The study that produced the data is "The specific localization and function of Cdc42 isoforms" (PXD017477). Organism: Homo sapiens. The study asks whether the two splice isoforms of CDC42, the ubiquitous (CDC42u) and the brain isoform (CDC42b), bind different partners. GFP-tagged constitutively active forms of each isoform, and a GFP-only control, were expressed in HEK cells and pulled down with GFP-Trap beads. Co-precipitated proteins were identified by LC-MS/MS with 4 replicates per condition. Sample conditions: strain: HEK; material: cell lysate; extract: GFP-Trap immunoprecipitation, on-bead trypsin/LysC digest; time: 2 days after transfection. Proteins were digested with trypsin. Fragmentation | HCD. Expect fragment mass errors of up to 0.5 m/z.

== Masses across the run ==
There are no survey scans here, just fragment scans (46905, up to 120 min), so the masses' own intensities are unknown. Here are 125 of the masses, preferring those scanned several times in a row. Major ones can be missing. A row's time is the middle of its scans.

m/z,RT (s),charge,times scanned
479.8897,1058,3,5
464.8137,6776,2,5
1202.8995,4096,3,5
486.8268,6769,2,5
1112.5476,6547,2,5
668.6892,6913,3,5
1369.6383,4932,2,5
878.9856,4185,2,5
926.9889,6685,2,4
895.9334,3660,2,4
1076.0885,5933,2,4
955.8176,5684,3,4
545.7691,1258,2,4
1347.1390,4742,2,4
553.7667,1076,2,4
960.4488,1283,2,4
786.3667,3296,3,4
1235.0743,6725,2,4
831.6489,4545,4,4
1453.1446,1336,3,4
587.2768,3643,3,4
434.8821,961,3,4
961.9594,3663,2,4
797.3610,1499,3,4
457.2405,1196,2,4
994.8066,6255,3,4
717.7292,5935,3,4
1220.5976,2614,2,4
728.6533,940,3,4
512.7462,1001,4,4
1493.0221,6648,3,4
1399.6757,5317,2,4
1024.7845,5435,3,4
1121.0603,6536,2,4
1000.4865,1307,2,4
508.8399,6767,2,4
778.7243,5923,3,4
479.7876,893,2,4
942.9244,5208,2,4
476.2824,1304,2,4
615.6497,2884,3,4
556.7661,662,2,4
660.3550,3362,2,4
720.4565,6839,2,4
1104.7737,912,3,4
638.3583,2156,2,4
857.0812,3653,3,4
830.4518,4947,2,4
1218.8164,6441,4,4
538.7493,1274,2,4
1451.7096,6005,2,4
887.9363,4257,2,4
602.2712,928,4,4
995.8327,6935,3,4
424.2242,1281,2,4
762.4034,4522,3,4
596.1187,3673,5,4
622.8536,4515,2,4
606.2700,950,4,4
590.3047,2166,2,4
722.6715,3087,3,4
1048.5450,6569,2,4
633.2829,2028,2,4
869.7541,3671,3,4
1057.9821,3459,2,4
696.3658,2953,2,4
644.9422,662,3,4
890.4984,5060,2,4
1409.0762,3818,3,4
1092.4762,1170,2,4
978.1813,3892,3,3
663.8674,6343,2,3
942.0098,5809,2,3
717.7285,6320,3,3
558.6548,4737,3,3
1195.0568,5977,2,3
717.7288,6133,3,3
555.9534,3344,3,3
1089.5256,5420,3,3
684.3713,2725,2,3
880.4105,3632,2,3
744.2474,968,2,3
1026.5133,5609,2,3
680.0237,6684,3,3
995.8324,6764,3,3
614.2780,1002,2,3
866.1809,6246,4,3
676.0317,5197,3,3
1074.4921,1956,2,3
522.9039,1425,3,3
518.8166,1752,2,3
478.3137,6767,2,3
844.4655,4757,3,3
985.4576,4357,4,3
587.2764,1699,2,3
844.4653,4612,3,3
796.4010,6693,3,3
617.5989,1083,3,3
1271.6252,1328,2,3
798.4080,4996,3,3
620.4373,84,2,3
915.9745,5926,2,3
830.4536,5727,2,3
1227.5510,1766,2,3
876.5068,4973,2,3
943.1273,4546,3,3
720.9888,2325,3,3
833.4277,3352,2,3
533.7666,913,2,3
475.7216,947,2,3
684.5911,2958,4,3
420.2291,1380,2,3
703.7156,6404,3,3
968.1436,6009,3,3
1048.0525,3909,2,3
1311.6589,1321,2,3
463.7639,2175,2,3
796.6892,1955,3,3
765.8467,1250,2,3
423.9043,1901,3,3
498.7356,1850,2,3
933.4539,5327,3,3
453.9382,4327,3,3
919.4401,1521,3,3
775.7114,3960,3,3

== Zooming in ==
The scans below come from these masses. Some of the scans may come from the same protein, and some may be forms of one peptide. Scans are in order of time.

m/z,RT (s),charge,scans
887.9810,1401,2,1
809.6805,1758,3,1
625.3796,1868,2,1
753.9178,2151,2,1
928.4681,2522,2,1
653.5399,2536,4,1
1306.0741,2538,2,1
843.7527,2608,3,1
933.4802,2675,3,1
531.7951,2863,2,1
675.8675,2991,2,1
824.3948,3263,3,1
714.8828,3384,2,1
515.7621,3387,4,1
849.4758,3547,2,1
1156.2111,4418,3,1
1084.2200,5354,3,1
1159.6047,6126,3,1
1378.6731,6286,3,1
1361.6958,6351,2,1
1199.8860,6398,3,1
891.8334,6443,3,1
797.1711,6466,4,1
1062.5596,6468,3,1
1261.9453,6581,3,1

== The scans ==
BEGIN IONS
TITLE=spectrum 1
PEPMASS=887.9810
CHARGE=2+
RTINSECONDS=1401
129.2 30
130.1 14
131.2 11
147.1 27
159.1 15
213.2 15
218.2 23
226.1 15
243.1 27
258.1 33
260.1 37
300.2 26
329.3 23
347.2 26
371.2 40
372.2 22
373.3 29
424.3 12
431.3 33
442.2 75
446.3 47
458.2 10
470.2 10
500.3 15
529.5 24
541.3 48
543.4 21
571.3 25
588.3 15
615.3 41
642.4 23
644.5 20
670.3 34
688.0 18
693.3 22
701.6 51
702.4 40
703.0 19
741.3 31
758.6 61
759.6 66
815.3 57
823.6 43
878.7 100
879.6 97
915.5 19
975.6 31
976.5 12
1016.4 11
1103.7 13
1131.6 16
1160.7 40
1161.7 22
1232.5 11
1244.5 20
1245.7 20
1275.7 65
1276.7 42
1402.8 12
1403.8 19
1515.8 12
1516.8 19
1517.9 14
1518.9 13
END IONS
Peak assignments:
m/z 129.2: y1-H2O
m/z 147.1: y1
m/z 159.1: b2
m/z 243.1: y2-NH3
m/z 258.1: b3
m/z 260.1: y2
m/z 372.2: b4
m/z 373.3: y3
m/z 458.2: b9++
m/z 500.3: b5
m/z 543.4: y5
m/z 615.3: b6
m/z 644.5: y6
m/z 758.6: b15++
m/z 759.6: y14++
m/z 878.7: p-H2O++
m/z 915.5: b9
m/z 975.6: y9
m/z 976.5: y9 13C
m/z 1103.7: y10
m/z 1131.6: b11
m/z 1160.7: y11
m/z 1161.7: y11 13C
m/z 1232.5: b12
m/z 1275.7: y12
m/z 1276.7: y12 13C
m/z 1402.8: b14
m/z 1403.8: y13
m/z 1515.8: b15
Sequence: SAVNKDGKDSETGLLIK - near certain

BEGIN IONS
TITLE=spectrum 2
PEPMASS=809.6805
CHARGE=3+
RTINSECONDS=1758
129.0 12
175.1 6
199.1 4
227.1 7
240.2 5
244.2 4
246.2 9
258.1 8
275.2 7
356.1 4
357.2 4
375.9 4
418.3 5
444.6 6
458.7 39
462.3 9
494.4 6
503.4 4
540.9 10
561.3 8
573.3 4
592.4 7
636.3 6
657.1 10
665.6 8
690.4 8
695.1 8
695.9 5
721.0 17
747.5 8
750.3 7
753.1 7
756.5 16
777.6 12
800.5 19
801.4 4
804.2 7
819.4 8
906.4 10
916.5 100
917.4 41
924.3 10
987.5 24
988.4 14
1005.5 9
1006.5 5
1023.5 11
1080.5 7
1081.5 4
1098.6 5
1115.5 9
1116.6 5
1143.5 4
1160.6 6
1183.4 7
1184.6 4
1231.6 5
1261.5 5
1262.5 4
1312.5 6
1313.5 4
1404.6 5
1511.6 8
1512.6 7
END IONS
Peak assignments:
m/z 175.1: y1
m/z 246.2: y2
m/z 258.1: b2-NH3
m/z 275.2: b2
m/z 357.2: y3-H2O
m/z 458.7: y8++
m/z 462.3: y4
m/z 494.4: y9++
m/z 540.9: b10++
m/z 561.3: y5
m/z 592.4: b11++
m/z 657.1: b12++
m/z 690.4: y6
m/z 721.0: b13++
m/z 750.3: b6
m/z 756.5: b14++
m/z 906.4: b8-H2O
m/z 916.5: y8
m/z 917.4: y8 13C
m/z 924.3: b8
m/z 987.5: y9
m/z 988.4: y9 13C
m/z 1005.5: b9-H2O
m/z 1006.5: b9-H2O 13C
m/z 1023.5: b9
m/z 1080.5: b10
m/z 1081.5: b10 13C
m/z 1098.6: y10-NH3
m/z 1115.5: y10
m/z 1116.6: y10 13C
m/z 1183.4: b11
m/z 1184.6: b11 13C
m/z 1312.5: b12
m/z 1313.5: b12 13C
m/z 1404.6: y13
m/z 1511.6: b14
m/z 1512.6: b14 13C
Sequence: HHSWSDSSVGCEQAPEEVSEAR - very likely

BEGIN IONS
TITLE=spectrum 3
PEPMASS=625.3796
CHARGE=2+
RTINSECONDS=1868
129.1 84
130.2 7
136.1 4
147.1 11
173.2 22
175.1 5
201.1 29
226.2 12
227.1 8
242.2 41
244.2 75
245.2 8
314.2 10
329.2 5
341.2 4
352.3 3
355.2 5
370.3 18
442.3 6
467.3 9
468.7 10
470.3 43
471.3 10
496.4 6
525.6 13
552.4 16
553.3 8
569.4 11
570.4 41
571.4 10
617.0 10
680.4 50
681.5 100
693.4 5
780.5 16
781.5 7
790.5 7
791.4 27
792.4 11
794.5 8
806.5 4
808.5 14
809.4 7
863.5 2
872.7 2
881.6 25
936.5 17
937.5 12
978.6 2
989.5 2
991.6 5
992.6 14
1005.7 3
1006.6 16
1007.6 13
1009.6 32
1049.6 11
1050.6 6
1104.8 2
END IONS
Peak assignments:
m/z 129.1: y1-H2O
m/z 147.1: y1
m/z 173.2: a2
m/z 201.1: b2
m/z 226.2: y2-H2O
m/z 244.2: y2
m/z 314.2: b3
m/z 355.2: y3-H2O
m/z 442.3: b4
m/z 470.3: y4
m/z 471.3: y4 13C
m/z 525.6: y9++
m/z 552.4: b5-H2O
m/z 570.4: b5
m/z 571.4: b5 13C
m/z 680.4: y6
m/z 780.5: b7
m/z 781.5: b7 13C
m/z 790.5: y7-H2O
m/z 791.4: y7-NH3
m/z 792.4: y7-NH3 13C
m/z 808.5: y7
m/z 809.4: y7 13C
m/z 936.5: y8
m/z 937.5: y8 13C
m/z 978.6: a9
m/z 989.5: b9-NH3
m/z 1006.6: b9
m/z 1007.6: b9 13C
m/z 1049.6: y9
m/z 1050.6: y9 13C
Sequence: SLLKQPIPEPK - near certain

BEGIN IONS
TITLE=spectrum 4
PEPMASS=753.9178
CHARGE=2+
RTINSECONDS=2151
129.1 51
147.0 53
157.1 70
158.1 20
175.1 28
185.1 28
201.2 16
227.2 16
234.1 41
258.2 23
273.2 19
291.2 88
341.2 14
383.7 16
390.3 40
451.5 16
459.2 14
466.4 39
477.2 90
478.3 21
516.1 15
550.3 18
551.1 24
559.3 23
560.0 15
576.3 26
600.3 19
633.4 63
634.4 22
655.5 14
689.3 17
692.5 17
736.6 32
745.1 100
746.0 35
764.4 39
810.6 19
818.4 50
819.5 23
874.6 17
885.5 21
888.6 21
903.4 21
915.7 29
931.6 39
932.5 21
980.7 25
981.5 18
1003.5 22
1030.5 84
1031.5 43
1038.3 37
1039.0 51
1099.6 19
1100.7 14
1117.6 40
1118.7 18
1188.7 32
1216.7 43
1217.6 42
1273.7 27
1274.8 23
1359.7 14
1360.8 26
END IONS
Peak assignments:
m/z 129.1: a1
m/z 147.0: y1
m/z 234.1: y2
m/z 273.2: y3-H2O
m/z 291.2: y3
m/z 390.3: y4
m/z 459.2: y5-H2O
m/z 466.4: b8++
m/z 477.2: y5
m/z 478.3: y5 13C
m/z 559.3: y6-NH3 or b10++
m/z 576.3: y6
m/z 633.4: b5
m/z 634.4: b5 13C
m/z 689.3: y7
m/z 745.1: p-H2O++
m/z 818.4: b7
m/z 819.5: b7 13C
m/z 874.6: y9
m/z 931.6: b8
m/z 932.5: b8 13C
m/z 1003.5: y10
m/z 1030.5: b9
m/z 1031.5: b9 13C
m/z 1099.6: b10-H2O
m/z 1100.7: b10-H2O 13C
m/z 1117.6: b10
m/z 1118.7: b10 13C
m/z 1216.7: b11
m/z 1273.7: b12
m/z 1274.8: b12 13C
m/z 1360.8: b13
Sequence: RVFTEANLVSVGSK - near certain

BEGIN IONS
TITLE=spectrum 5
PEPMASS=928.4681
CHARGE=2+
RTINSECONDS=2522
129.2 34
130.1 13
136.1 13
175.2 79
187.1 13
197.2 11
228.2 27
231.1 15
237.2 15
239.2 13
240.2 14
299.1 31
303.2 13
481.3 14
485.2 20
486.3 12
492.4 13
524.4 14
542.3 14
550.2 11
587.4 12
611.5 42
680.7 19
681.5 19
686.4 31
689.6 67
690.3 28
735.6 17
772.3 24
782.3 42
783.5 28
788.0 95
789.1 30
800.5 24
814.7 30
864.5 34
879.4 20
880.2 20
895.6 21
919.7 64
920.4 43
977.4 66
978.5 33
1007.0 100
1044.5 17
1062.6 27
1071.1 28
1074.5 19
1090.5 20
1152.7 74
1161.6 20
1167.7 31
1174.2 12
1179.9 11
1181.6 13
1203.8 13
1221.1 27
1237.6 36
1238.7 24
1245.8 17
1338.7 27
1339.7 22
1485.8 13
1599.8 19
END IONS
Peak assignments:
m/z 136.1: imm. Y
m/z 175.2: y1
m/z 239.2: b2-H2O
m/z 240.2: b2-NH3
m/z 542.3: y4
m/z 800.5: y13++
m/z 864.5: y14++
m/z 879.4: b7
m/z 919.7: p-H2O++
m/z 920.4: y7
m/z 977.4: y8
m/z 978.5: y8 13C
m/z 1090.5: y9
m/z 1237.6: y10
m/z 1238.7: y10 13C
m/z 1338.7: y11
m/z 1339.7: y11 13C
m/z 1485.8: y12
m/z 1599.8: y13
Sequence: KQNFTFLGHIQTCYR - very likely

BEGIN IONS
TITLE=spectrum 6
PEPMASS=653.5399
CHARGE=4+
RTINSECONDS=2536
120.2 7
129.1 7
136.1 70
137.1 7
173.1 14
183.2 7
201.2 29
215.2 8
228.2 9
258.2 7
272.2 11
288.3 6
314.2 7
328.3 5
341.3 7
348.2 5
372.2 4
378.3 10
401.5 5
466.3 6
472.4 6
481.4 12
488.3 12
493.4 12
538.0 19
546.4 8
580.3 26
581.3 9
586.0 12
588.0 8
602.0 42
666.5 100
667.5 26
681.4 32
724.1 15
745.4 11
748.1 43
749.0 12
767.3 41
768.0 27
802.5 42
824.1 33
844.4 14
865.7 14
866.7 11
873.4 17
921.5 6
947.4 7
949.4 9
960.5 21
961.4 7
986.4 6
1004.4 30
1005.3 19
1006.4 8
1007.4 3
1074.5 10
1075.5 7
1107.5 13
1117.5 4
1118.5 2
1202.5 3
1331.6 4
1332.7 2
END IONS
Peak assignments:
m/z 129.1: y1-H2O
m/z 136.1: imm. Y
m/z 228.2: b2
m/z 314.2: a3
m/z 341.3: y7++
m/z 378.3: y4
m/z 481.4: b8++
m/z 493.4: y5
m/z 538.0: b9++
m/z 580.3: y6
m/z 581.3: y6 13C
m/z 602.0: b10++
m/z 666.5: b11++
m/z 681.4: y7
m/z 745.4: b6
m/z 748.1: b12++
m/z 824.1: b14-H2O++
m/z 844.4: y8
m/z 947.4: y9
m/z 986.4: y10-H2O
m/z 1004.4: y10
m/z 1005.3: y10 13C
m/z 1074.5: b9
m/z 1075.5: b9 13C
m/z 1202.5: b10
m/z 1331.6: b11
m/z 1332.7: b11 13C
Sequence: INNHEHTDIQEYIGCYTSDSSGK - very likely

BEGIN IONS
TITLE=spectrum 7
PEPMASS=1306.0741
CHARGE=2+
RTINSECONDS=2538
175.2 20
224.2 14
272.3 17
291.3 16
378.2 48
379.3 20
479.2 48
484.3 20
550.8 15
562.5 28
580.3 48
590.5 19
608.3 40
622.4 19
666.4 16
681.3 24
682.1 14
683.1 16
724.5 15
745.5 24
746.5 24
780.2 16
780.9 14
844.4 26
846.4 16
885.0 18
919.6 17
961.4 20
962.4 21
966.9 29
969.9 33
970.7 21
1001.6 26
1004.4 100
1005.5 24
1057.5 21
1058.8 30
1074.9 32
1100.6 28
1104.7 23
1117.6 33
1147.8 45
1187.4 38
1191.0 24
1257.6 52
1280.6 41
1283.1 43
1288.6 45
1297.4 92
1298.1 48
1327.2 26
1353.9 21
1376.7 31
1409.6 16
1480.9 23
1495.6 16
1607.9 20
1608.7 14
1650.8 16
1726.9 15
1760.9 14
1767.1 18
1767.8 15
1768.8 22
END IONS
Same neutral mass as scan 6, at another charge and at about the same time. The peaks in common include scan 6's b6, b11++, y4, y6, y7, y8 and y10.
Peak assignments:
m/z 291.3: y3
m/z 378.2: y4
m/z 479.2: b4
m/z 580.3: y6
m/z 608.3: b5
m/z 666.4: b11++
m/z 681.3: y7
m/z 745.5: b6
m/z 844.4: y8
m/z 846.4: b7
m/z 961.4: b8
m/z 1004.4: y10
m/z 1005.5: y10 13C
m/z 1057.5: b9-NH3
m/z 1100.6: y11-NH3
m/z 1117.6: y11
m/z 1280.6: y12
m/z 1297.4: p-H2O++
m/z 1409.6: y13
m/z 1650.8: y15
m/z 1767.8: b15
Sequence: INNHEHTDIQEYIGCYTSDSSGK - very likely

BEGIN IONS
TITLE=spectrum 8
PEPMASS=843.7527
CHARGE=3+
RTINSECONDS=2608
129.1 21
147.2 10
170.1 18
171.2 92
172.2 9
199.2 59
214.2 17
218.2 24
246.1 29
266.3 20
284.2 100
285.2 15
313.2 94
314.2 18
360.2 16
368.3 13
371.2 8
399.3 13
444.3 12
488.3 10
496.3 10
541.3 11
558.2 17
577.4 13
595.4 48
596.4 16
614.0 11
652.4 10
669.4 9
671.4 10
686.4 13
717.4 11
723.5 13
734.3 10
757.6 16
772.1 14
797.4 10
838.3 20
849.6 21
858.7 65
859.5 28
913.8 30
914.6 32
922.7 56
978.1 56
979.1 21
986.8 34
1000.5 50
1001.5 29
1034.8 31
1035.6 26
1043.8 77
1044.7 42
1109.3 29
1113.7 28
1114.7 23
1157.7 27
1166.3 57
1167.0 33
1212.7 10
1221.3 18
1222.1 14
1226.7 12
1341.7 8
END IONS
Peak assignments:
m/z 129.1: y1-H2O
m/z 147.2: y1
m/z 171.2: a2
m/z 199.2: b2
m/z 266.3: y2-H2O
m/z 284.2: y2
m/z 313.2: b3
m/z 399.3: y3
m/z 444.3: b4
m/z 541.3: b5-NH3
m/z 558.2: b5
m/z 577.4: y5-H2O
m/z 595.4: y5
m/z 596.4: y5 13C
m/z 614.0: y11++
m/z 652.4: b12++
m/z 669.4: b6-NH3
m/z 671.4: y12++
m/z 686.4: b6
m/z 723.5: y6
m/z 757.6: y14++
m/z 797.4: b7-NH3
m/z 849.6: y16-H2O++
m/z 858.7: y16++
m/z 922.7: y17++
m/z 986.8: y18++
m/z 1000.5: y9
m/z 1001.5: y9 13C
m/z 1043.8: y19++
m/z 1109.3: y20++
m/z 1113.7: y10
m/z 1114.7: y10 13C
m/z 1166.3: y21++
m/z 1226.7: y11
m/z 1341.7: y12
Sequence: VVNMNQQSDTADLLGGYKPVDHK - near certain

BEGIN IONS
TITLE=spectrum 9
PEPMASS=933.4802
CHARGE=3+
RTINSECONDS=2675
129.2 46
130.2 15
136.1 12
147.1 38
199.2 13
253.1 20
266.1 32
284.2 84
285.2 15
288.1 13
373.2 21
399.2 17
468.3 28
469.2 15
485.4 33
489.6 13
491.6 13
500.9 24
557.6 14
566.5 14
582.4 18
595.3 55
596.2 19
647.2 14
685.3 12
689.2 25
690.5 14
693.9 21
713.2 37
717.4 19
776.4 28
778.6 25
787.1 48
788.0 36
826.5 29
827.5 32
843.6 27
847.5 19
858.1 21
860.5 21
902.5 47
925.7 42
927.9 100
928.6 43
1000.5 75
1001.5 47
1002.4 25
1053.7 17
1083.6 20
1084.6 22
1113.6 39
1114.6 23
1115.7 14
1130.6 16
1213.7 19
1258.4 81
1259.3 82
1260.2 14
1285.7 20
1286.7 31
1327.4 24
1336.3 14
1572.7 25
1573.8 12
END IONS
Relative to scan 8, the neutral mass is about 269.18 Da heavier. Shared peaks include that scan's y1, y2, y3, y5, y9 and y10. Shifted by that mass, divided by the ion's charge: that scan's b2 to 468.3 (b4 here), b3 to 582.4 (b5 here), b5 to 827.5 (b7 here), b12++ to 787.1 (b14++ here).
Peak assignments:
m/z 129.2: y1-H2O
m/z 136.1: imm. Y
m/z 147.1: y1
m/z 253.1: b2-NH3
m/z 266.1: y2-H2O
m/z 284.2: y2
m/z 399.2: y3
m/z 468.3: b4
m/z 500.9: y9++
m/z 582.4: b5
m/z 595.3: y5
m/z 596.2: y5 13C
m/z 693.9: b12++
m/z 787.1: b14++
m/z 827.5: b7
m/z 843.6: b15++
m/z 1000.5: y9
m/z 1001.5: y9 13C
m/z 1083.6: b9
m/z 1113.6: y10
m/z 1114.6: y10 13C
m/z 1258.4: b23++
m/z 1285.7: b11
m/z 1572.7: b14
m/z 1573.8: b14 13C
Sequence: LRVVNMNQQSDTADLLGGYKPVDHK - near certain

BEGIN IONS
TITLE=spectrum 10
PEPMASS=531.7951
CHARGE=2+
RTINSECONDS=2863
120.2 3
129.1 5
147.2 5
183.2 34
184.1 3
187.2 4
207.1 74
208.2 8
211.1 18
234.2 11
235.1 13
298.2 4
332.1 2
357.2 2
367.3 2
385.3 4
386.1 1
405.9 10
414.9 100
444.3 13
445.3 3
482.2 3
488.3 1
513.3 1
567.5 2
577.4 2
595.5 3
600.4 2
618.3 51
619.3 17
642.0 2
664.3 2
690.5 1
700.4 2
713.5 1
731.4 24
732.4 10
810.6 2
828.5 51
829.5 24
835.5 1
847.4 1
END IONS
Peak assignments:
m/z 120.2: imm. F
m/z 129.1: y1-H2O
m/z 147.2: y1
m/z 207.1: a2
m/z 234.2: y2
m/z 235.1: b2
m/z 332.1: b3
m/z 405.9: y8-H2O++
m/z 414.9: y8++
m/z 444.3: y4
m/z 445.3: b4
m/z 513.3: y5-H2O
m/z 618.3: y6
m/z 619.3: b6
m/z 731.4: y7
m/z 732.4: y7 13C
m/z 810.6: y8-H2O
m/z 828.5: y8
m/z 829.5: b8
Sequence: SFPLSSPISK - near certain

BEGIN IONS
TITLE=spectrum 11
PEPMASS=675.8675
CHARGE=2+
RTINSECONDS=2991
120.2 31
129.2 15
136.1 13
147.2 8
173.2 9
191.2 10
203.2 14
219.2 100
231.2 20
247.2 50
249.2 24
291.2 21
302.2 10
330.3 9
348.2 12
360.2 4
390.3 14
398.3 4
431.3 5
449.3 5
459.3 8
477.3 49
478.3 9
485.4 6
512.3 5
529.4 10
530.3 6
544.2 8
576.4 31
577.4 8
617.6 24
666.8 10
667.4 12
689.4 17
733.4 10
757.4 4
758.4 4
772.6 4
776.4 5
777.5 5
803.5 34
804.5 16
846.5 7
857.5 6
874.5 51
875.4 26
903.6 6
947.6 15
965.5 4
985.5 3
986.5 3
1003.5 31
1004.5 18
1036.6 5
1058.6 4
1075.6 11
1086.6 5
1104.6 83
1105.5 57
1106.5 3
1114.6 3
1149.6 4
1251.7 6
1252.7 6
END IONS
Compared with scan 4, this peptide measures about 156.10 Da lighter. The peaks in common include scan 4's y1, y3, y4, y5, y6, y7, y9 and y10.
Peak assignments:
m/z 120.2: imm. F
m/z 129.2: y1-H2O
m/z 147.2: y1
m/z 219.2: a2
m/z 247.2: b2
m/z 291.2: y3
m/z 330.3: b3-H2O
m/z 348.2: b3
m/z 390.3: y4
m/z 449.3: a4
m/z 477.3: y5
m/z 478.3: y5 13C
m/z 576.4: y6
m/z 577.4: y6 13C
m/z 617.6: y12-H2O++
m/z 666.8: p-H2O++
m/z 689.4: y7
m/z 757.4: b7-H2O
m/z 803.5: y8
m/z 804.5: y8 13C
m/z 846.5: a8
m/z 874.5: y9
m/z 875.4: y9 13C
m/z 985.5: y10-H2O
m/z 1003.5: y10
m/z 1004.5: y10 13C
m/z 1086.6: y11-H2O
m/z 1104.6: y11
m/z 1105.5: y11 13C
m/z 1251.7: y12
Sequence: VFTEANLVSVGSK - near certain

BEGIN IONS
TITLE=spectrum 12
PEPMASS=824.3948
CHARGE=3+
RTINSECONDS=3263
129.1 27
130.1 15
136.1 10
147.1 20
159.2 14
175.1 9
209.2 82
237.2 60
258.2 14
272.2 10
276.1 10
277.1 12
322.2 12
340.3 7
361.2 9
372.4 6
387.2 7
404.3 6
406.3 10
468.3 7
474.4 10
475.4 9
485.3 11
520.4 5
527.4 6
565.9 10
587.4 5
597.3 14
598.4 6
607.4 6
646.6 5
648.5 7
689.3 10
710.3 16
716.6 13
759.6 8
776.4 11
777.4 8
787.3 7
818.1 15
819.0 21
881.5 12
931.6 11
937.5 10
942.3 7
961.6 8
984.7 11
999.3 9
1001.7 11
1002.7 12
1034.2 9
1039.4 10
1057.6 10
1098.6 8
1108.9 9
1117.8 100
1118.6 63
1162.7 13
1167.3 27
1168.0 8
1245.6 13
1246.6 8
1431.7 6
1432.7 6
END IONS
Peak assignments:
m/z 129.1: y1-H2O
m/z 147.1: y1
m/z 159.2: imm. W
m/z 209.2: a2
m/z 237.2: b2
m/z 258.2: y2-H2O
m/z 276.1: y2
m/z 322.2: b3-H2O
m/z 340.3: b3
m/z 387.2: y3-NH3
m/z 404.3: y3
m/z 468.3: b4
m/z 520.4: b9++
m/z 565.9: y9++
m/z 597.3: b5
m/z 598.4: b5 13C
m/z 710.3: b6
m/z 716.6: y11++
m/z 818.1: p-H2O+++
m/z 937.5: y15++
m/z 942.3: b15++
m/z 1034.2: b17++
m/z 1039.4: b9
m/z 1117.8: y18++
m/z 1162.7: b19++
m/z 1167.3: y19++
m/z 1245.6: y10
m/z 1246.6: y10 13C
m/z 1431.7: y11
m/z 1432.7: y11 13C
Sequence: HVCQEIISEWDEQERIAQEK selected as M+1 - very likely

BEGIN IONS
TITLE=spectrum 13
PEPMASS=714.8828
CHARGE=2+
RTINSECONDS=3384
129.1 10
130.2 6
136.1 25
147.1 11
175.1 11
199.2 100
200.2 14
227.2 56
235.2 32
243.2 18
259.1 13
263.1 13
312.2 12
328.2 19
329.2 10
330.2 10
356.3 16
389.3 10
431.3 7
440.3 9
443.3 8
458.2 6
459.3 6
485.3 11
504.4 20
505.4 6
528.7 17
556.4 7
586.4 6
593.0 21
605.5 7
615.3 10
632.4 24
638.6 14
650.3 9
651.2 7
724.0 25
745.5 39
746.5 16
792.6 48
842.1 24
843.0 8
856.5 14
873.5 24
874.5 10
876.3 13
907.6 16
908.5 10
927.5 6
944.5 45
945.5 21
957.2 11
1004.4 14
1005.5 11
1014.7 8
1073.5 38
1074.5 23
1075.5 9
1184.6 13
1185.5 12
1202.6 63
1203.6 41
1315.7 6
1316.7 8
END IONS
Peak assignments:
m/z 129.1: y1-H2O
m/z 147.1: y1
m/z 199.2: a2
m/z 227.2: b2
m/z 259.1: y2-NH3
m/z 328.2: a3
m/z 356.3: b3
m/z 389.3: y3
m/z 485.3: b4
m/z 504.4: y4
m/z 505.4: y4 13C
m/z 556.4: b5
m/z 593.0: y10-H2O++
m/z 615.3: y5-NH3
m/z 632.4: y5
m/z 745.5: y6
m/z 746.5: y6 13C
m/z 856.5: y7-NH3
m/z 873.5: y7
m/z 874.5: y7 13C
m/z 927.5: y8-NH3
m/z 944.5: y8
m/z 945.5: y8 13C
m/z 1073.5: y9
m/z 1074.5: y9 13C
m/z 1184.6: y10-H2O
m/z 1202.6: y10
m/z 1203.6: y10 13C
m/z 1315.7: y11
Sequence: LLEEAQLQDLEK - near certain

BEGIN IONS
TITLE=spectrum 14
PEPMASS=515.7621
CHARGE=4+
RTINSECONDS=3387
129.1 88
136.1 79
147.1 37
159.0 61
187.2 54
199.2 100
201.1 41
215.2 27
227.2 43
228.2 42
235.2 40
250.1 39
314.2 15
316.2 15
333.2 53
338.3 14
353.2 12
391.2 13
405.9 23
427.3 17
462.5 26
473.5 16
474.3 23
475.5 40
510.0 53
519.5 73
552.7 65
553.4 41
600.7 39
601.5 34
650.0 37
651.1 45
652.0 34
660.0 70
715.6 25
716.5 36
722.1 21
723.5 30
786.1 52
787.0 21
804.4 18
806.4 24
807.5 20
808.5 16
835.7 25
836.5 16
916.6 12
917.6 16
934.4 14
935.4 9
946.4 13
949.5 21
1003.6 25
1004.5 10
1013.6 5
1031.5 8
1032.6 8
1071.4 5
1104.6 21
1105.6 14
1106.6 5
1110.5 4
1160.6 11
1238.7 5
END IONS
Peak assignments:
m/z 129.1: y1-H2O
m/z 136.1: imm. Y
m/z 147.1: y1
m/z 159.0: imm. W
m/z 316.2: y2-NH3
m/z 333.2: y2
m/z 391.2: b3
m/z 650.0: y15+++
m/z 722.1: y11++
m/z 786.1: y12++
m/z 806.4: y6
m/z 835.7: y13++
m/z 934.4: y7
m/z 935.4: y7 13C
m/z 1071.4: y8
Sequence: LNYVKEELHQLQCEWK - very likely

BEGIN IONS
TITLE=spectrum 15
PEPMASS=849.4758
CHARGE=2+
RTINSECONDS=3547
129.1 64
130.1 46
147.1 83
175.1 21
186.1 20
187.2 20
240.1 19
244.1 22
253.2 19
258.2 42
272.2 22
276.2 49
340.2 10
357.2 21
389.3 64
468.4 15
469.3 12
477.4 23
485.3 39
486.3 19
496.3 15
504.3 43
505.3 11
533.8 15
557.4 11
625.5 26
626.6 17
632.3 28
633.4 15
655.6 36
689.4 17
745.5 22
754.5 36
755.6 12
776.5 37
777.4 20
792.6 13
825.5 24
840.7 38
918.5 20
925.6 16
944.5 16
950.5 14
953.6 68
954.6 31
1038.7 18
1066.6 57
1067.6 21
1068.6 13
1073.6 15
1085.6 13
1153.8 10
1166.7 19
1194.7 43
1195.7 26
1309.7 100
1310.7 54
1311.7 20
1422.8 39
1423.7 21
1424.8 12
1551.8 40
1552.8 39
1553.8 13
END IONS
Relative to scan 13, the neutral mass is about 269.19 Da heavier. Shared peaks include that scan's y1, y3, y4, y5, y6, y8 and y9. Moved by the same mass: scan 13's b2 to 496.3 (b4 here), b3 to 625.5 (b5 here), b4 to 754.5 (b6 here), b5 to 825.5 (b7 here).
Peak assignments:
m/z 129.1: y1-H2O
m/z 147.1: y1
m/z 253.2: b2-NH3
m/z 258.2: y2-H2O
m/z 276.2: y2
m/z 389.3: y3
m/z 468.4: a4
m/z 477.4: b8++
m/z 496.3: b4
m/z 504.3: y4
m/z 505.3: y4 13C
m/z 625.5: b5
m/z 632.3: y5
m/z 633.4: y5 13C
m/z 655.6: b11++
m/z 745.5: y6
m/z 754.5: b6
m/z 755.6: b6 13C
m/z 776.5: b13++
m/z 825.5: b7
m/z 840.7: p-H2O++
m/z 925.6: a8
m/z 944.5: y8
m/z 953.6: b8
m/z 954.6: b8 13C
m/z 1038.7: a9
m/z 1066.6: b9
m/z 1067.6: b9 13C
m/z 1073.6: y9
m/z 1166.7: a10
m/z 1194.7: b10
m/z 1195.7: b10 13C
m/z 1309.7: b11
m/z 1310.7: b11 13C
m/z 1422.8: b12
m/z 1423.7: b12 13C
m/z 1551.8: b13
m/z 1552.8: b13 13C
Sequence: LRLLEEAQLQDLEK - near certain

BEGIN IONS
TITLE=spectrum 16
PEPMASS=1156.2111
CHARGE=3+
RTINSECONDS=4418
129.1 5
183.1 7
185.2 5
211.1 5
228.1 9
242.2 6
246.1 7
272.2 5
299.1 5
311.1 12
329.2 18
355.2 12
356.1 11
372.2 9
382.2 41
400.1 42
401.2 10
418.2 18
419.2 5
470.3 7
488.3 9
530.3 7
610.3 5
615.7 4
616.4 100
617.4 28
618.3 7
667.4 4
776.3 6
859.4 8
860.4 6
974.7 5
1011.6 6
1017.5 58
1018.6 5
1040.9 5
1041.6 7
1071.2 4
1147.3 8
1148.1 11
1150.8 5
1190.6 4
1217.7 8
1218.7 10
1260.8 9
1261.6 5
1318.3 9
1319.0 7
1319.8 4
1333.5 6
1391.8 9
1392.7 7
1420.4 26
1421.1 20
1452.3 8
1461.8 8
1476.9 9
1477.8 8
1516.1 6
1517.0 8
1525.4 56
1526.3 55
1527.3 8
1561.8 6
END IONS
Peak assignments:
m/z 129.1: y1-H2O
m/z 228.1: b3-H2O
m/z 246.1: b3
m/z 329.2: b4-H2O
m/z 400.1: b5-H2O
m/z 401.2: b5-H2O 13C
m/z 418.2: b5
m/z 419.2: b5 13C
m/z 610.3: b7-H2O
m/z 616.4: y5
m/z 617.4: y5 13C
m/z 859.4: y7
m/z 860.4: y7 13C
m/z 1017.5: y26+++
m/z 1260.8: y21++
m/z 1318.3: y22++
m/z 1333.5: y11
m/z 1391.8: y23++
m/z 1420.4: y24++
m/z 1461.8: y12
m/z 1476.9: y25++
m/z 1525.4: y26++
Sequence: SGTTAPLGFDEMEVEIQTVKTEEDQDPRTDK - very likely

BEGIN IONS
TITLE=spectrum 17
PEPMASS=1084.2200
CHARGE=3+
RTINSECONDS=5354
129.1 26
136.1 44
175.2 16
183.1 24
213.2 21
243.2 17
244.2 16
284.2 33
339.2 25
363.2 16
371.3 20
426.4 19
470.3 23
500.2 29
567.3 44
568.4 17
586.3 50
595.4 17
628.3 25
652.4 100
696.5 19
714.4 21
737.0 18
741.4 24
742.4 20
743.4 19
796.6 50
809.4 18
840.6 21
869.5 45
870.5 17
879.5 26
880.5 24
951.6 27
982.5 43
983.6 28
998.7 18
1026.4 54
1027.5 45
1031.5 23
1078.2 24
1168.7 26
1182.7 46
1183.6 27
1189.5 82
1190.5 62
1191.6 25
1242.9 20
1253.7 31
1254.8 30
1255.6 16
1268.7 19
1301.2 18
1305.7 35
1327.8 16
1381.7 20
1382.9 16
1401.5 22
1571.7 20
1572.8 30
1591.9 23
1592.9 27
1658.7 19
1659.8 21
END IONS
Peak assignments:
m/z 129.1: a1
m/z 136.1: imm. Y
m/z 175.2: y1
m/z 339.2: b3-H2O
m/z 363.2: y3
m/z 371.3: y6++
m/z 500.2: y4
m/z 595.4: b9++
m/z 628.3: y5
m/z 737.0: b12++
m/z 741.4: y6
m/z 796.6: y14++
m/z 869.5: y7
m/z 870.5: y7 13C
m/z 879.5: b7
m/z 982.5: y8
m/z 983.6: y8 13C
m/z 1026.4: b8
m/z 1027.5: b8 13C
m/z 1182.7: y10
m/z 1183.6: y10 13C
m/z 1189.5: b9
m/z 1190.5: b9 13C
m/z 1253.7: y11
m/z 1254.8: y11 13C
m/z 1381.7: y12
m/z 1571.7: b13
m/z 1591.9: y14
m/z 1592.9: y14 13C
m/z 1658.7: b14
m/z 1659.8: b14 13C
Sequence: RLSEEYTFYPDAVSPLQASILQLQHGMR selected as M+1 - near certain

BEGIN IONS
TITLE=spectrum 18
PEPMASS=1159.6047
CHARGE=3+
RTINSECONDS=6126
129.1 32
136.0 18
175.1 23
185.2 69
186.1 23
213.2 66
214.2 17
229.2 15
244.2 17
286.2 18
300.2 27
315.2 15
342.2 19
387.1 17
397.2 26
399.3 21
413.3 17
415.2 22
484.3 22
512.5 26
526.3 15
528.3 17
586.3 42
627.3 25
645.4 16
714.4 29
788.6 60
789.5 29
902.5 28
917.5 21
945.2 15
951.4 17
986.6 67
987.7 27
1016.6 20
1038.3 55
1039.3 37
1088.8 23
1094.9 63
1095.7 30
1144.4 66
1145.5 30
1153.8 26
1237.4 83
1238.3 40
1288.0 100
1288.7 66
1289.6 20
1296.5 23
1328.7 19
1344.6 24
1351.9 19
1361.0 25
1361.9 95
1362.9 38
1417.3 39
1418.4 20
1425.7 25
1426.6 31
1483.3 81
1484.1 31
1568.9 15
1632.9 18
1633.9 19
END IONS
Peak assignments:
m/z 129.1: y1-H2O
m/z 185.2: a2
m/z 213.2: b2
m/z 342.2: b3
m/z 399.3: b4
m/z 484.3: a5
m/z 512.5: b5
m/z 627.3: b6
m/z 788.6: y7
m/z 789.5: y7 13C
m/z 902.5: b8
m/z 917.5: y8
m/z 1016.6: y9
m/z 1094.9: y20++
m/z 1144.4: y10 or y21++
m/z 1153.8: p-H2O+++
m/z 1288.0: y24++
m/z 1344.6: y12
m/z 1361.9: y25++
m/z 1425.7: y26++
m/z 1483.3: y27++
m/z 1632.9: y30++
Sequence: LVEGLDQFTGEVISSVSELQ(+0.98)SLKVEPSAEKEK - likely; alternatively LVEGLDQ(+0.98)FTGEVISSVSELQSLKVEPSAEKEK - long shot

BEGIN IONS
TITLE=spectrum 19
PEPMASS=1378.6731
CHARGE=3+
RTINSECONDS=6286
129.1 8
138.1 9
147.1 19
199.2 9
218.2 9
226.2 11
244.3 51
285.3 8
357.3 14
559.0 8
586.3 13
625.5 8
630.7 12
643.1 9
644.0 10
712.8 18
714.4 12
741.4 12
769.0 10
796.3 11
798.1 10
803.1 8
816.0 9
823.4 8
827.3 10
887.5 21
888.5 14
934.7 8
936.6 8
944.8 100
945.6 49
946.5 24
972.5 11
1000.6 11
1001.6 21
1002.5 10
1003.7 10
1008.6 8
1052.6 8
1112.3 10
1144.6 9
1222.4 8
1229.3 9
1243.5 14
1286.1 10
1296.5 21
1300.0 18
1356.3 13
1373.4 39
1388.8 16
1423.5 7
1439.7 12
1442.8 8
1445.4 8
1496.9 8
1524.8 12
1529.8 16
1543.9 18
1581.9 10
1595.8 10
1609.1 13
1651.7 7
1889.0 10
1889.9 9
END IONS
Peak assignments:
m/z 147.1: y1
m/z 226.2: y2-H2O
m/z 244.3: y2
m/z 285.3: b2
m/z 357.3: y3
m/z 712.8: b11++
m/z 769.0: b12++
m/z 972.5: y9
m/z 1144.6: y11
m/z 1243.5: y24++
m/z 1296.5: b22++
m/z 1300.0: y25++
m/z 1356.3: y26++
m/z 1388.8: b24++
m/z 1423.5: b11
m/z 1543.9: y15
m/z 1581.9: b28++
Sequence: RQEYMQNCEQLLLGSSQAFQHVGQTLGDMAGQEVLPK - very likely

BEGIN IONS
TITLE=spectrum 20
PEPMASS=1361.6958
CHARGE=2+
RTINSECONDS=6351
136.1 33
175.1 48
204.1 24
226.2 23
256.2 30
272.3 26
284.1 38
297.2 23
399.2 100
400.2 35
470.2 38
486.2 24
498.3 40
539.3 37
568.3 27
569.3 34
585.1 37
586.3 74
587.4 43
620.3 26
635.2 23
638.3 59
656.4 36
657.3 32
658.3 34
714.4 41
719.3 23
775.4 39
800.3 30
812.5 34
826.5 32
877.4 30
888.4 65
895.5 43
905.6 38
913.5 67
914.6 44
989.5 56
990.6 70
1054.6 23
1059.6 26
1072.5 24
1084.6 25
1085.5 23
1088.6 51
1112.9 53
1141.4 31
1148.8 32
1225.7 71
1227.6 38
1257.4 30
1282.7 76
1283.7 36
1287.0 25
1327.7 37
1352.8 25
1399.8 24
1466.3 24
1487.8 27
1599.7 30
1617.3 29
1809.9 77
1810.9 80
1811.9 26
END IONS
Peak assignments:
m/z 175.1: y1
m/z 256.2: b3
m/z 539.3: b5-H2O
m/z 638.3: b6-H2O
m/z 656.4: b6
m/z 775.4: y6
m/z 800.3: b8
m/z 888.4: y7
m/z 895.5: b9-H2O
m/z 905.6: y16++
m/z 913.5: b9
m/z 914.6: b9 13C
m/z 989.5: y8
m/z 990.6: y18++
m/z 1088.6: y9
m/z 1141.4: y21++
m/z 1225.7: y10
m/z 1282.7: y23++
m/z 1352.8: p-H2O++
m/z 1399.8: y12
m/z 1599.7: y14
m/z 1809.9: y16
m/z 1810.9: y16 13C
Sequence: ASPWDVSGLPILSSSHVTLGEWVER - near certain

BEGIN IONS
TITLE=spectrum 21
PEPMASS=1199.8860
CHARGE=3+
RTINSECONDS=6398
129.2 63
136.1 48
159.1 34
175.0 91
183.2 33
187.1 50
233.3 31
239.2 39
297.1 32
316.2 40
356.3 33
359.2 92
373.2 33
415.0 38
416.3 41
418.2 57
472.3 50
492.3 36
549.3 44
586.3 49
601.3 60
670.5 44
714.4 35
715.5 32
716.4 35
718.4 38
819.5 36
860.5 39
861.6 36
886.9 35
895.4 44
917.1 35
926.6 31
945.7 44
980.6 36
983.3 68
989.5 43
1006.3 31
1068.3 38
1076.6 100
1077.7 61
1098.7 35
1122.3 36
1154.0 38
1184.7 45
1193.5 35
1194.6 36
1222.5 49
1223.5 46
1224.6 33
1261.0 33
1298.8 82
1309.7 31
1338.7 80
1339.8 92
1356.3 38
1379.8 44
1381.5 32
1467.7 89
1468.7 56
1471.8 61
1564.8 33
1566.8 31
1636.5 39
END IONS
Peak assignments:
m/z 175.0: y1
m/z 233.3: b4++
m/z 239.2: b2
m/z 359.2: y3
m/z 472.3: y4
m/z 492.3: b9++
m/z 549.3: b11++
m/z 601.3: y5
m/z 670.5: b13++
m/z 860.5: y7
m/z 983.3: b9
m/z 989.5: y8
m/z 1076.6: y9
m/z 1077.7: y9 13C
m/z 1338.7: y11
m/z 1339.8: b13
m/z 1467.7: y12
m/z 1468.7: y12 13C
m/z 1566.8: y13
Sequence: THLLTSDSQGGNQMLDEGFVEDFSEQMEIAIR - near certain

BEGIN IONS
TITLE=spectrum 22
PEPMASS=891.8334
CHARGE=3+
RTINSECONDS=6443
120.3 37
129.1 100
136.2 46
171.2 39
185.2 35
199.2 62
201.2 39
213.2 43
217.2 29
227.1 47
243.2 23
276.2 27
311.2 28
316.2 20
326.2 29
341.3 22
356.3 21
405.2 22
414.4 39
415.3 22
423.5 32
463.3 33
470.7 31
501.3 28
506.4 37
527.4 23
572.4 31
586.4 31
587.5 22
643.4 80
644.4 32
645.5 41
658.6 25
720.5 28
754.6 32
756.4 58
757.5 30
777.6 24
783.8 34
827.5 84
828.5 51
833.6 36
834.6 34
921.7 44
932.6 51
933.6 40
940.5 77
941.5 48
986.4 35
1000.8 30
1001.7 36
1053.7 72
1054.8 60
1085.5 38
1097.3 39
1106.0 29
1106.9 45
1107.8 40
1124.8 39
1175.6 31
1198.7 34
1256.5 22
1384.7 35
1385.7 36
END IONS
Peak assignments:
m/z 185.2: a2
m/z 213.2: b2
m/z 276.2: y2
m/z 326.2: b3
m/z 405.2: y3
m/z 414.4: y7++
m/z 463.3: b4
m/z 506.4: y4
m/z 527.4: y9++
m/z 643.4: y5
m/z 644.4: y5 13C
m/z 645.5: b13++ or b6-H2O
m/z 720.5: b7
m/z 754.6: b15++
m/z 756.4: y6
m/z 757.5: y6 13C
m/z 777.6: y14-NH3++ or y22-H2O+++
m/z 783.8: y22+++
m/z 827.5: y7
m/z 828.5: y7 13C
m/z 833.6: b8
m/z 932.6: b9
m/z 940.5: y8
m/z 941.5: y8 13C
m/z 1053.7: y9
m/z 1054.8: y9 13C
m/z 1106.0: y21++
m/z 1384.7: y12
m/z 1385.7: y12 13C
Sequence: VLLHSLGLVGNSVCDILLALHTETR - very likely

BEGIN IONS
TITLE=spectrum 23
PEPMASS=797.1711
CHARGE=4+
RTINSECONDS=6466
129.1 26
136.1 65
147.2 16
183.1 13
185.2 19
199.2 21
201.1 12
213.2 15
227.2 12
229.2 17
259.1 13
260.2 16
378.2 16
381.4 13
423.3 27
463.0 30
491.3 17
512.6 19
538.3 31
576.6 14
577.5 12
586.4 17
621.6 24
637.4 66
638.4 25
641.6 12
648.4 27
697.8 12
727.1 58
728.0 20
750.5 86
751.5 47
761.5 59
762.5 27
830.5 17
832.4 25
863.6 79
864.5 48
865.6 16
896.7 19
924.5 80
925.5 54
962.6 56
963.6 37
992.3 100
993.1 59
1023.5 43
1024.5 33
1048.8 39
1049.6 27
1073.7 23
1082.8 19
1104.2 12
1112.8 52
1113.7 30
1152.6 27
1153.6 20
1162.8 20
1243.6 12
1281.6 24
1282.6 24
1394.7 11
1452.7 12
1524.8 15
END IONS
Peak assignments:
m/z 129.1: y1-H2O
m/z 136.1: imm. Y
m/z 147.2: y1
m/z 260.2: y2
m/z 381.4: b6++
m/z 423.3: y3
m/z 463.0: b7++
m/z 491.3: a4
m/z 512.6: b8++
m/z 538.3: y4
m/z 637.4: y5
m/z 638.4: y5 13C
m/z 641.6: b10++
m/z 648.4: b5
m/z 750.5: y6
m/z 751.5: y6 13C
m/z 761.5: b6
m/z 832.4: y14++
m/z 863.6: y7
m/z 864.5: y7 13C
m/z 896.7: y15++
m/z 924.5: b7
m/z 925.5: b7 13C
m/z 962.6: y8
m/z 963.6: y8 13C
m/z 992.3: b16++
m/z 1023.5: b8
m/z 1024.5: b8 13C
m/z 1048.8: b17++
m/z 1112.8: b18++
m/z 1152.6: b9
m/z 1153.6: b9 13C
m/z 1281.6: b10
m/z 1282.6: b10 13C
m/z 1394.7: b11
Sequence: NRFTELYVEELESKEDLQVLIVDYLK - near certain

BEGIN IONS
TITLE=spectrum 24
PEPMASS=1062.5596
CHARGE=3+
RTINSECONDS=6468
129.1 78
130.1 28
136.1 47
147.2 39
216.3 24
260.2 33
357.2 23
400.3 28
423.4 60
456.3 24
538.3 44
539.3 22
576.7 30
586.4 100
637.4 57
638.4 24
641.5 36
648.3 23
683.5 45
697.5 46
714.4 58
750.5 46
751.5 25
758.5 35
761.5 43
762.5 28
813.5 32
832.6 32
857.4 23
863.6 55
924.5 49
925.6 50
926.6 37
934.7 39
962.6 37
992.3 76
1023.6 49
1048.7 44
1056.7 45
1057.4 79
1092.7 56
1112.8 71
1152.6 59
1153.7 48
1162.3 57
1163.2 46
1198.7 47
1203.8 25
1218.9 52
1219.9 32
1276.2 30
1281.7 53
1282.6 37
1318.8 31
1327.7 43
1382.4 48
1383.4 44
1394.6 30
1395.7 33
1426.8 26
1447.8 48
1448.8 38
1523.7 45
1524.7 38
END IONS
Same neutral mass as scan 23, at another charge and at about the same time. Recurring here: that scan's y1, y2, y3, y4, y5, y6, y7 and y8.
Peak assignments:
m/z 129.1: y1-H2O
m/z 136.1: imm. Y
m/z 147.2: y1
m/z 260.2: y2
m/z 400.3: b3-H2O
m/z 423.4: y3
m/z 538.3: y4
m/z 576.7: b9++
m/z 637.4: y5
m/z 638.4: y5 13C
m/z 641.5: b10++
m/z 648.3: b5
m/z 750.5: y6
m/z 751.5: y6 13C
m/z 761.5: b6
m/z 863.6: y7
m/z 924.5: b7
m/z 934.7: b15++
m/z 962.6: y8
m/z 992.3: b16++
m/z 1023.6: b8
m/z 1048.7: b17++
m/z 1056.7: p-H2O+++
m/z 1112.8: b18++
m/z 1152.6: b9
m/z 1153.7: b9 13C
m/z 1162.3: b19++
m/z 1203.8: y10
m/z 1218.9: b20++
m/z 1281.7: b10
m/z 1282.6: b10 13C
m/z 1318.8: y11
m/z 1382.4: b23++
m/z 1394.6: b11
m/z 1395.7: b11 13C
m/z 1447.8: y12
m/z 1448.8: y12 13C
m/z 1523.7: b12
m/z 1524.7: b12 13C
Sequence: NRFTELYVEELESKEDLQVLIVDYLK - near certain

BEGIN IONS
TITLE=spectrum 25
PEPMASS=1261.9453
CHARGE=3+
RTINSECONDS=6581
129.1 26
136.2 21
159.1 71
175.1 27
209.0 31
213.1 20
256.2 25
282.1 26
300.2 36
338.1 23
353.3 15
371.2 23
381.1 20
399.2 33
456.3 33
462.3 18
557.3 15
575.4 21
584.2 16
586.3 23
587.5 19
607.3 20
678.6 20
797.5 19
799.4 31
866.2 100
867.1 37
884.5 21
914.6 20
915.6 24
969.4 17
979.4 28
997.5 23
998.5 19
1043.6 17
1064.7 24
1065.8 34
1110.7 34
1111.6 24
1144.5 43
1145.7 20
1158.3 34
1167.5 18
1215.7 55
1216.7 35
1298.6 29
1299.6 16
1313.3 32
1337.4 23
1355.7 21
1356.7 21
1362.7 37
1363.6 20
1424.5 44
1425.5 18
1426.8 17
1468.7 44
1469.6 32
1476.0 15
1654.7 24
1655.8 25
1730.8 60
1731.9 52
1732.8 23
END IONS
Peak assignments:
m/z 159.1: imm. W
m/z 175.1: y1
m/z 209.0: b2
m/z 256.2: y2-H2O
m/z 338.1: b3
m/z 399.2: b7++
m/z 462.3: y4
m/z 557.3: y5-H2O
m/z 575.4: y5
m/z 584.2: b11++
m/z 607.3: b5-H2O
m/z 799.4: y7
m/z 884.5: b8
m/z 914.6: y8
m/z 915.6: y17++
m/z 979.4: b9-H2O
m/z 997.5: b9
m/z 1043.6: y9
m/z 1144.5: y10
m/z 1145.7: y10 13C
m/z 1158.3: y21++
m/z 1167.5: b11
m/z 1215.7: y11
m/z 1216.7: y11 13C
m/z 1298.6: b12
m/z 1299.6: b12 13C
m/z 1337.4: y25++
m/z 1362.7: y12
m/z 1363.6: y12 13C
m/z 1468.7: b14
m/z 1469.6: b14 13C
m/z 1654.7: b15
m/z 1655.8: b15 13C
m/z 1730.8: y16
m/z 1731.9: y16 13C
Sequence: AHETWGDSILGMGLWPDSVPSALFATEDSHLSTVR selected as M+1 - near certain

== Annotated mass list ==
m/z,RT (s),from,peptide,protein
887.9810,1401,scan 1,SAVNKDGKDSETGLLIK,MDN1
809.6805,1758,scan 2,HHSWSDSSVGCEQAPEEVSEAR,MDN1
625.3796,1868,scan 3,SLLKQPIPEPK,MDN1
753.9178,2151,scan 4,RVFTEANLVSVGSK,MDN1
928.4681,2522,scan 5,KQNFTFLGHIQTCYR,MDN1
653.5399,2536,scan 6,INNHEHTDIQEYIGCYTSDSSGK,MDN1
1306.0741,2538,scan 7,INNHEHTDIQEYIGCYTSDSSGK,MDN1
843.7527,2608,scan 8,VVNMNQQSDTADLLGGYKPVDHK,MDN1
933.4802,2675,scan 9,LRVVNMNQQSDTADLLGGYKPVDHK,MDN1
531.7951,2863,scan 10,SFPLSSPISK,MDN1
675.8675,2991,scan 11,VFTEANLVSVGSK,MDN1
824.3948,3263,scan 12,HVCQEIISEWDEQERIAQEK selected as M+1,MDN1
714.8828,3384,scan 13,LLEEAQLQDLEK,MDN1
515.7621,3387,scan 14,LNYVKEELHQLQCEWK,MDN1
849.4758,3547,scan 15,LRLLEEAQLQDLEK,MDN1
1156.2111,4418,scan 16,SGTTAPLGFDEMEVEIQTVKTEEDQDPRTDK,MDN1
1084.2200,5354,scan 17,RLSEEYTFYPDAVSPLQASILQLQHGMR selected as M+1,MDN1
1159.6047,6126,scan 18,LVEGLDQFTGEVISSVSELQ(+0.98)SLKVEPSAEKEK (uncertain),"MDN1, if the peptide is right"
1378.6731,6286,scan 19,RQEYMQNCEQLLLGSSQAFQHVGQTLGDMAGQEVLPK,MDN1
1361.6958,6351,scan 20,ASPWDVSGLPILSSSHVTLGEWVER,MDN1
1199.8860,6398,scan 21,THLLTSDSQGGNQMLDEGFVEDFSEQMEIAIR,MDN1
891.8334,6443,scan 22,VLLHSLGLVGNSVCDILLALHTETR,MDN1
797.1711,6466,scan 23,NRFTELYVEELESKEDLQVLIVDYLK,MDN1
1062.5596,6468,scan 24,NRFTELYVEELESKEDLQVLIVDYLK,MDN1
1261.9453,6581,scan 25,AHETWGDSILGMGLWPDSVPSALFATEDSHLSTVR selected as M+1,MDN1

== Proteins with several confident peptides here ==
- Scans 1, 2, 3, 4, 5, 6, 7, 8, 9, 10, 11, 12, 13, 14, 15, 16, 17, 19, 20, 21, 22, 23, 24 and 25: 22 peptides of Midasin (MDN1, Q9NU22). These scans cover residues 220-233, 511-532, 698-722, 743-757, 774-790, 900-925, 1021-1031, 1108-1130, 2328-2352, 2421-2455, 2643-2656, 3080-3104, 3155-3191, 3251-3266, 3385-3412, 3526-3545, 3763-3772, 4482-4513 and 5214-5244 of its 5596 residues. Scan 18 may belong here too.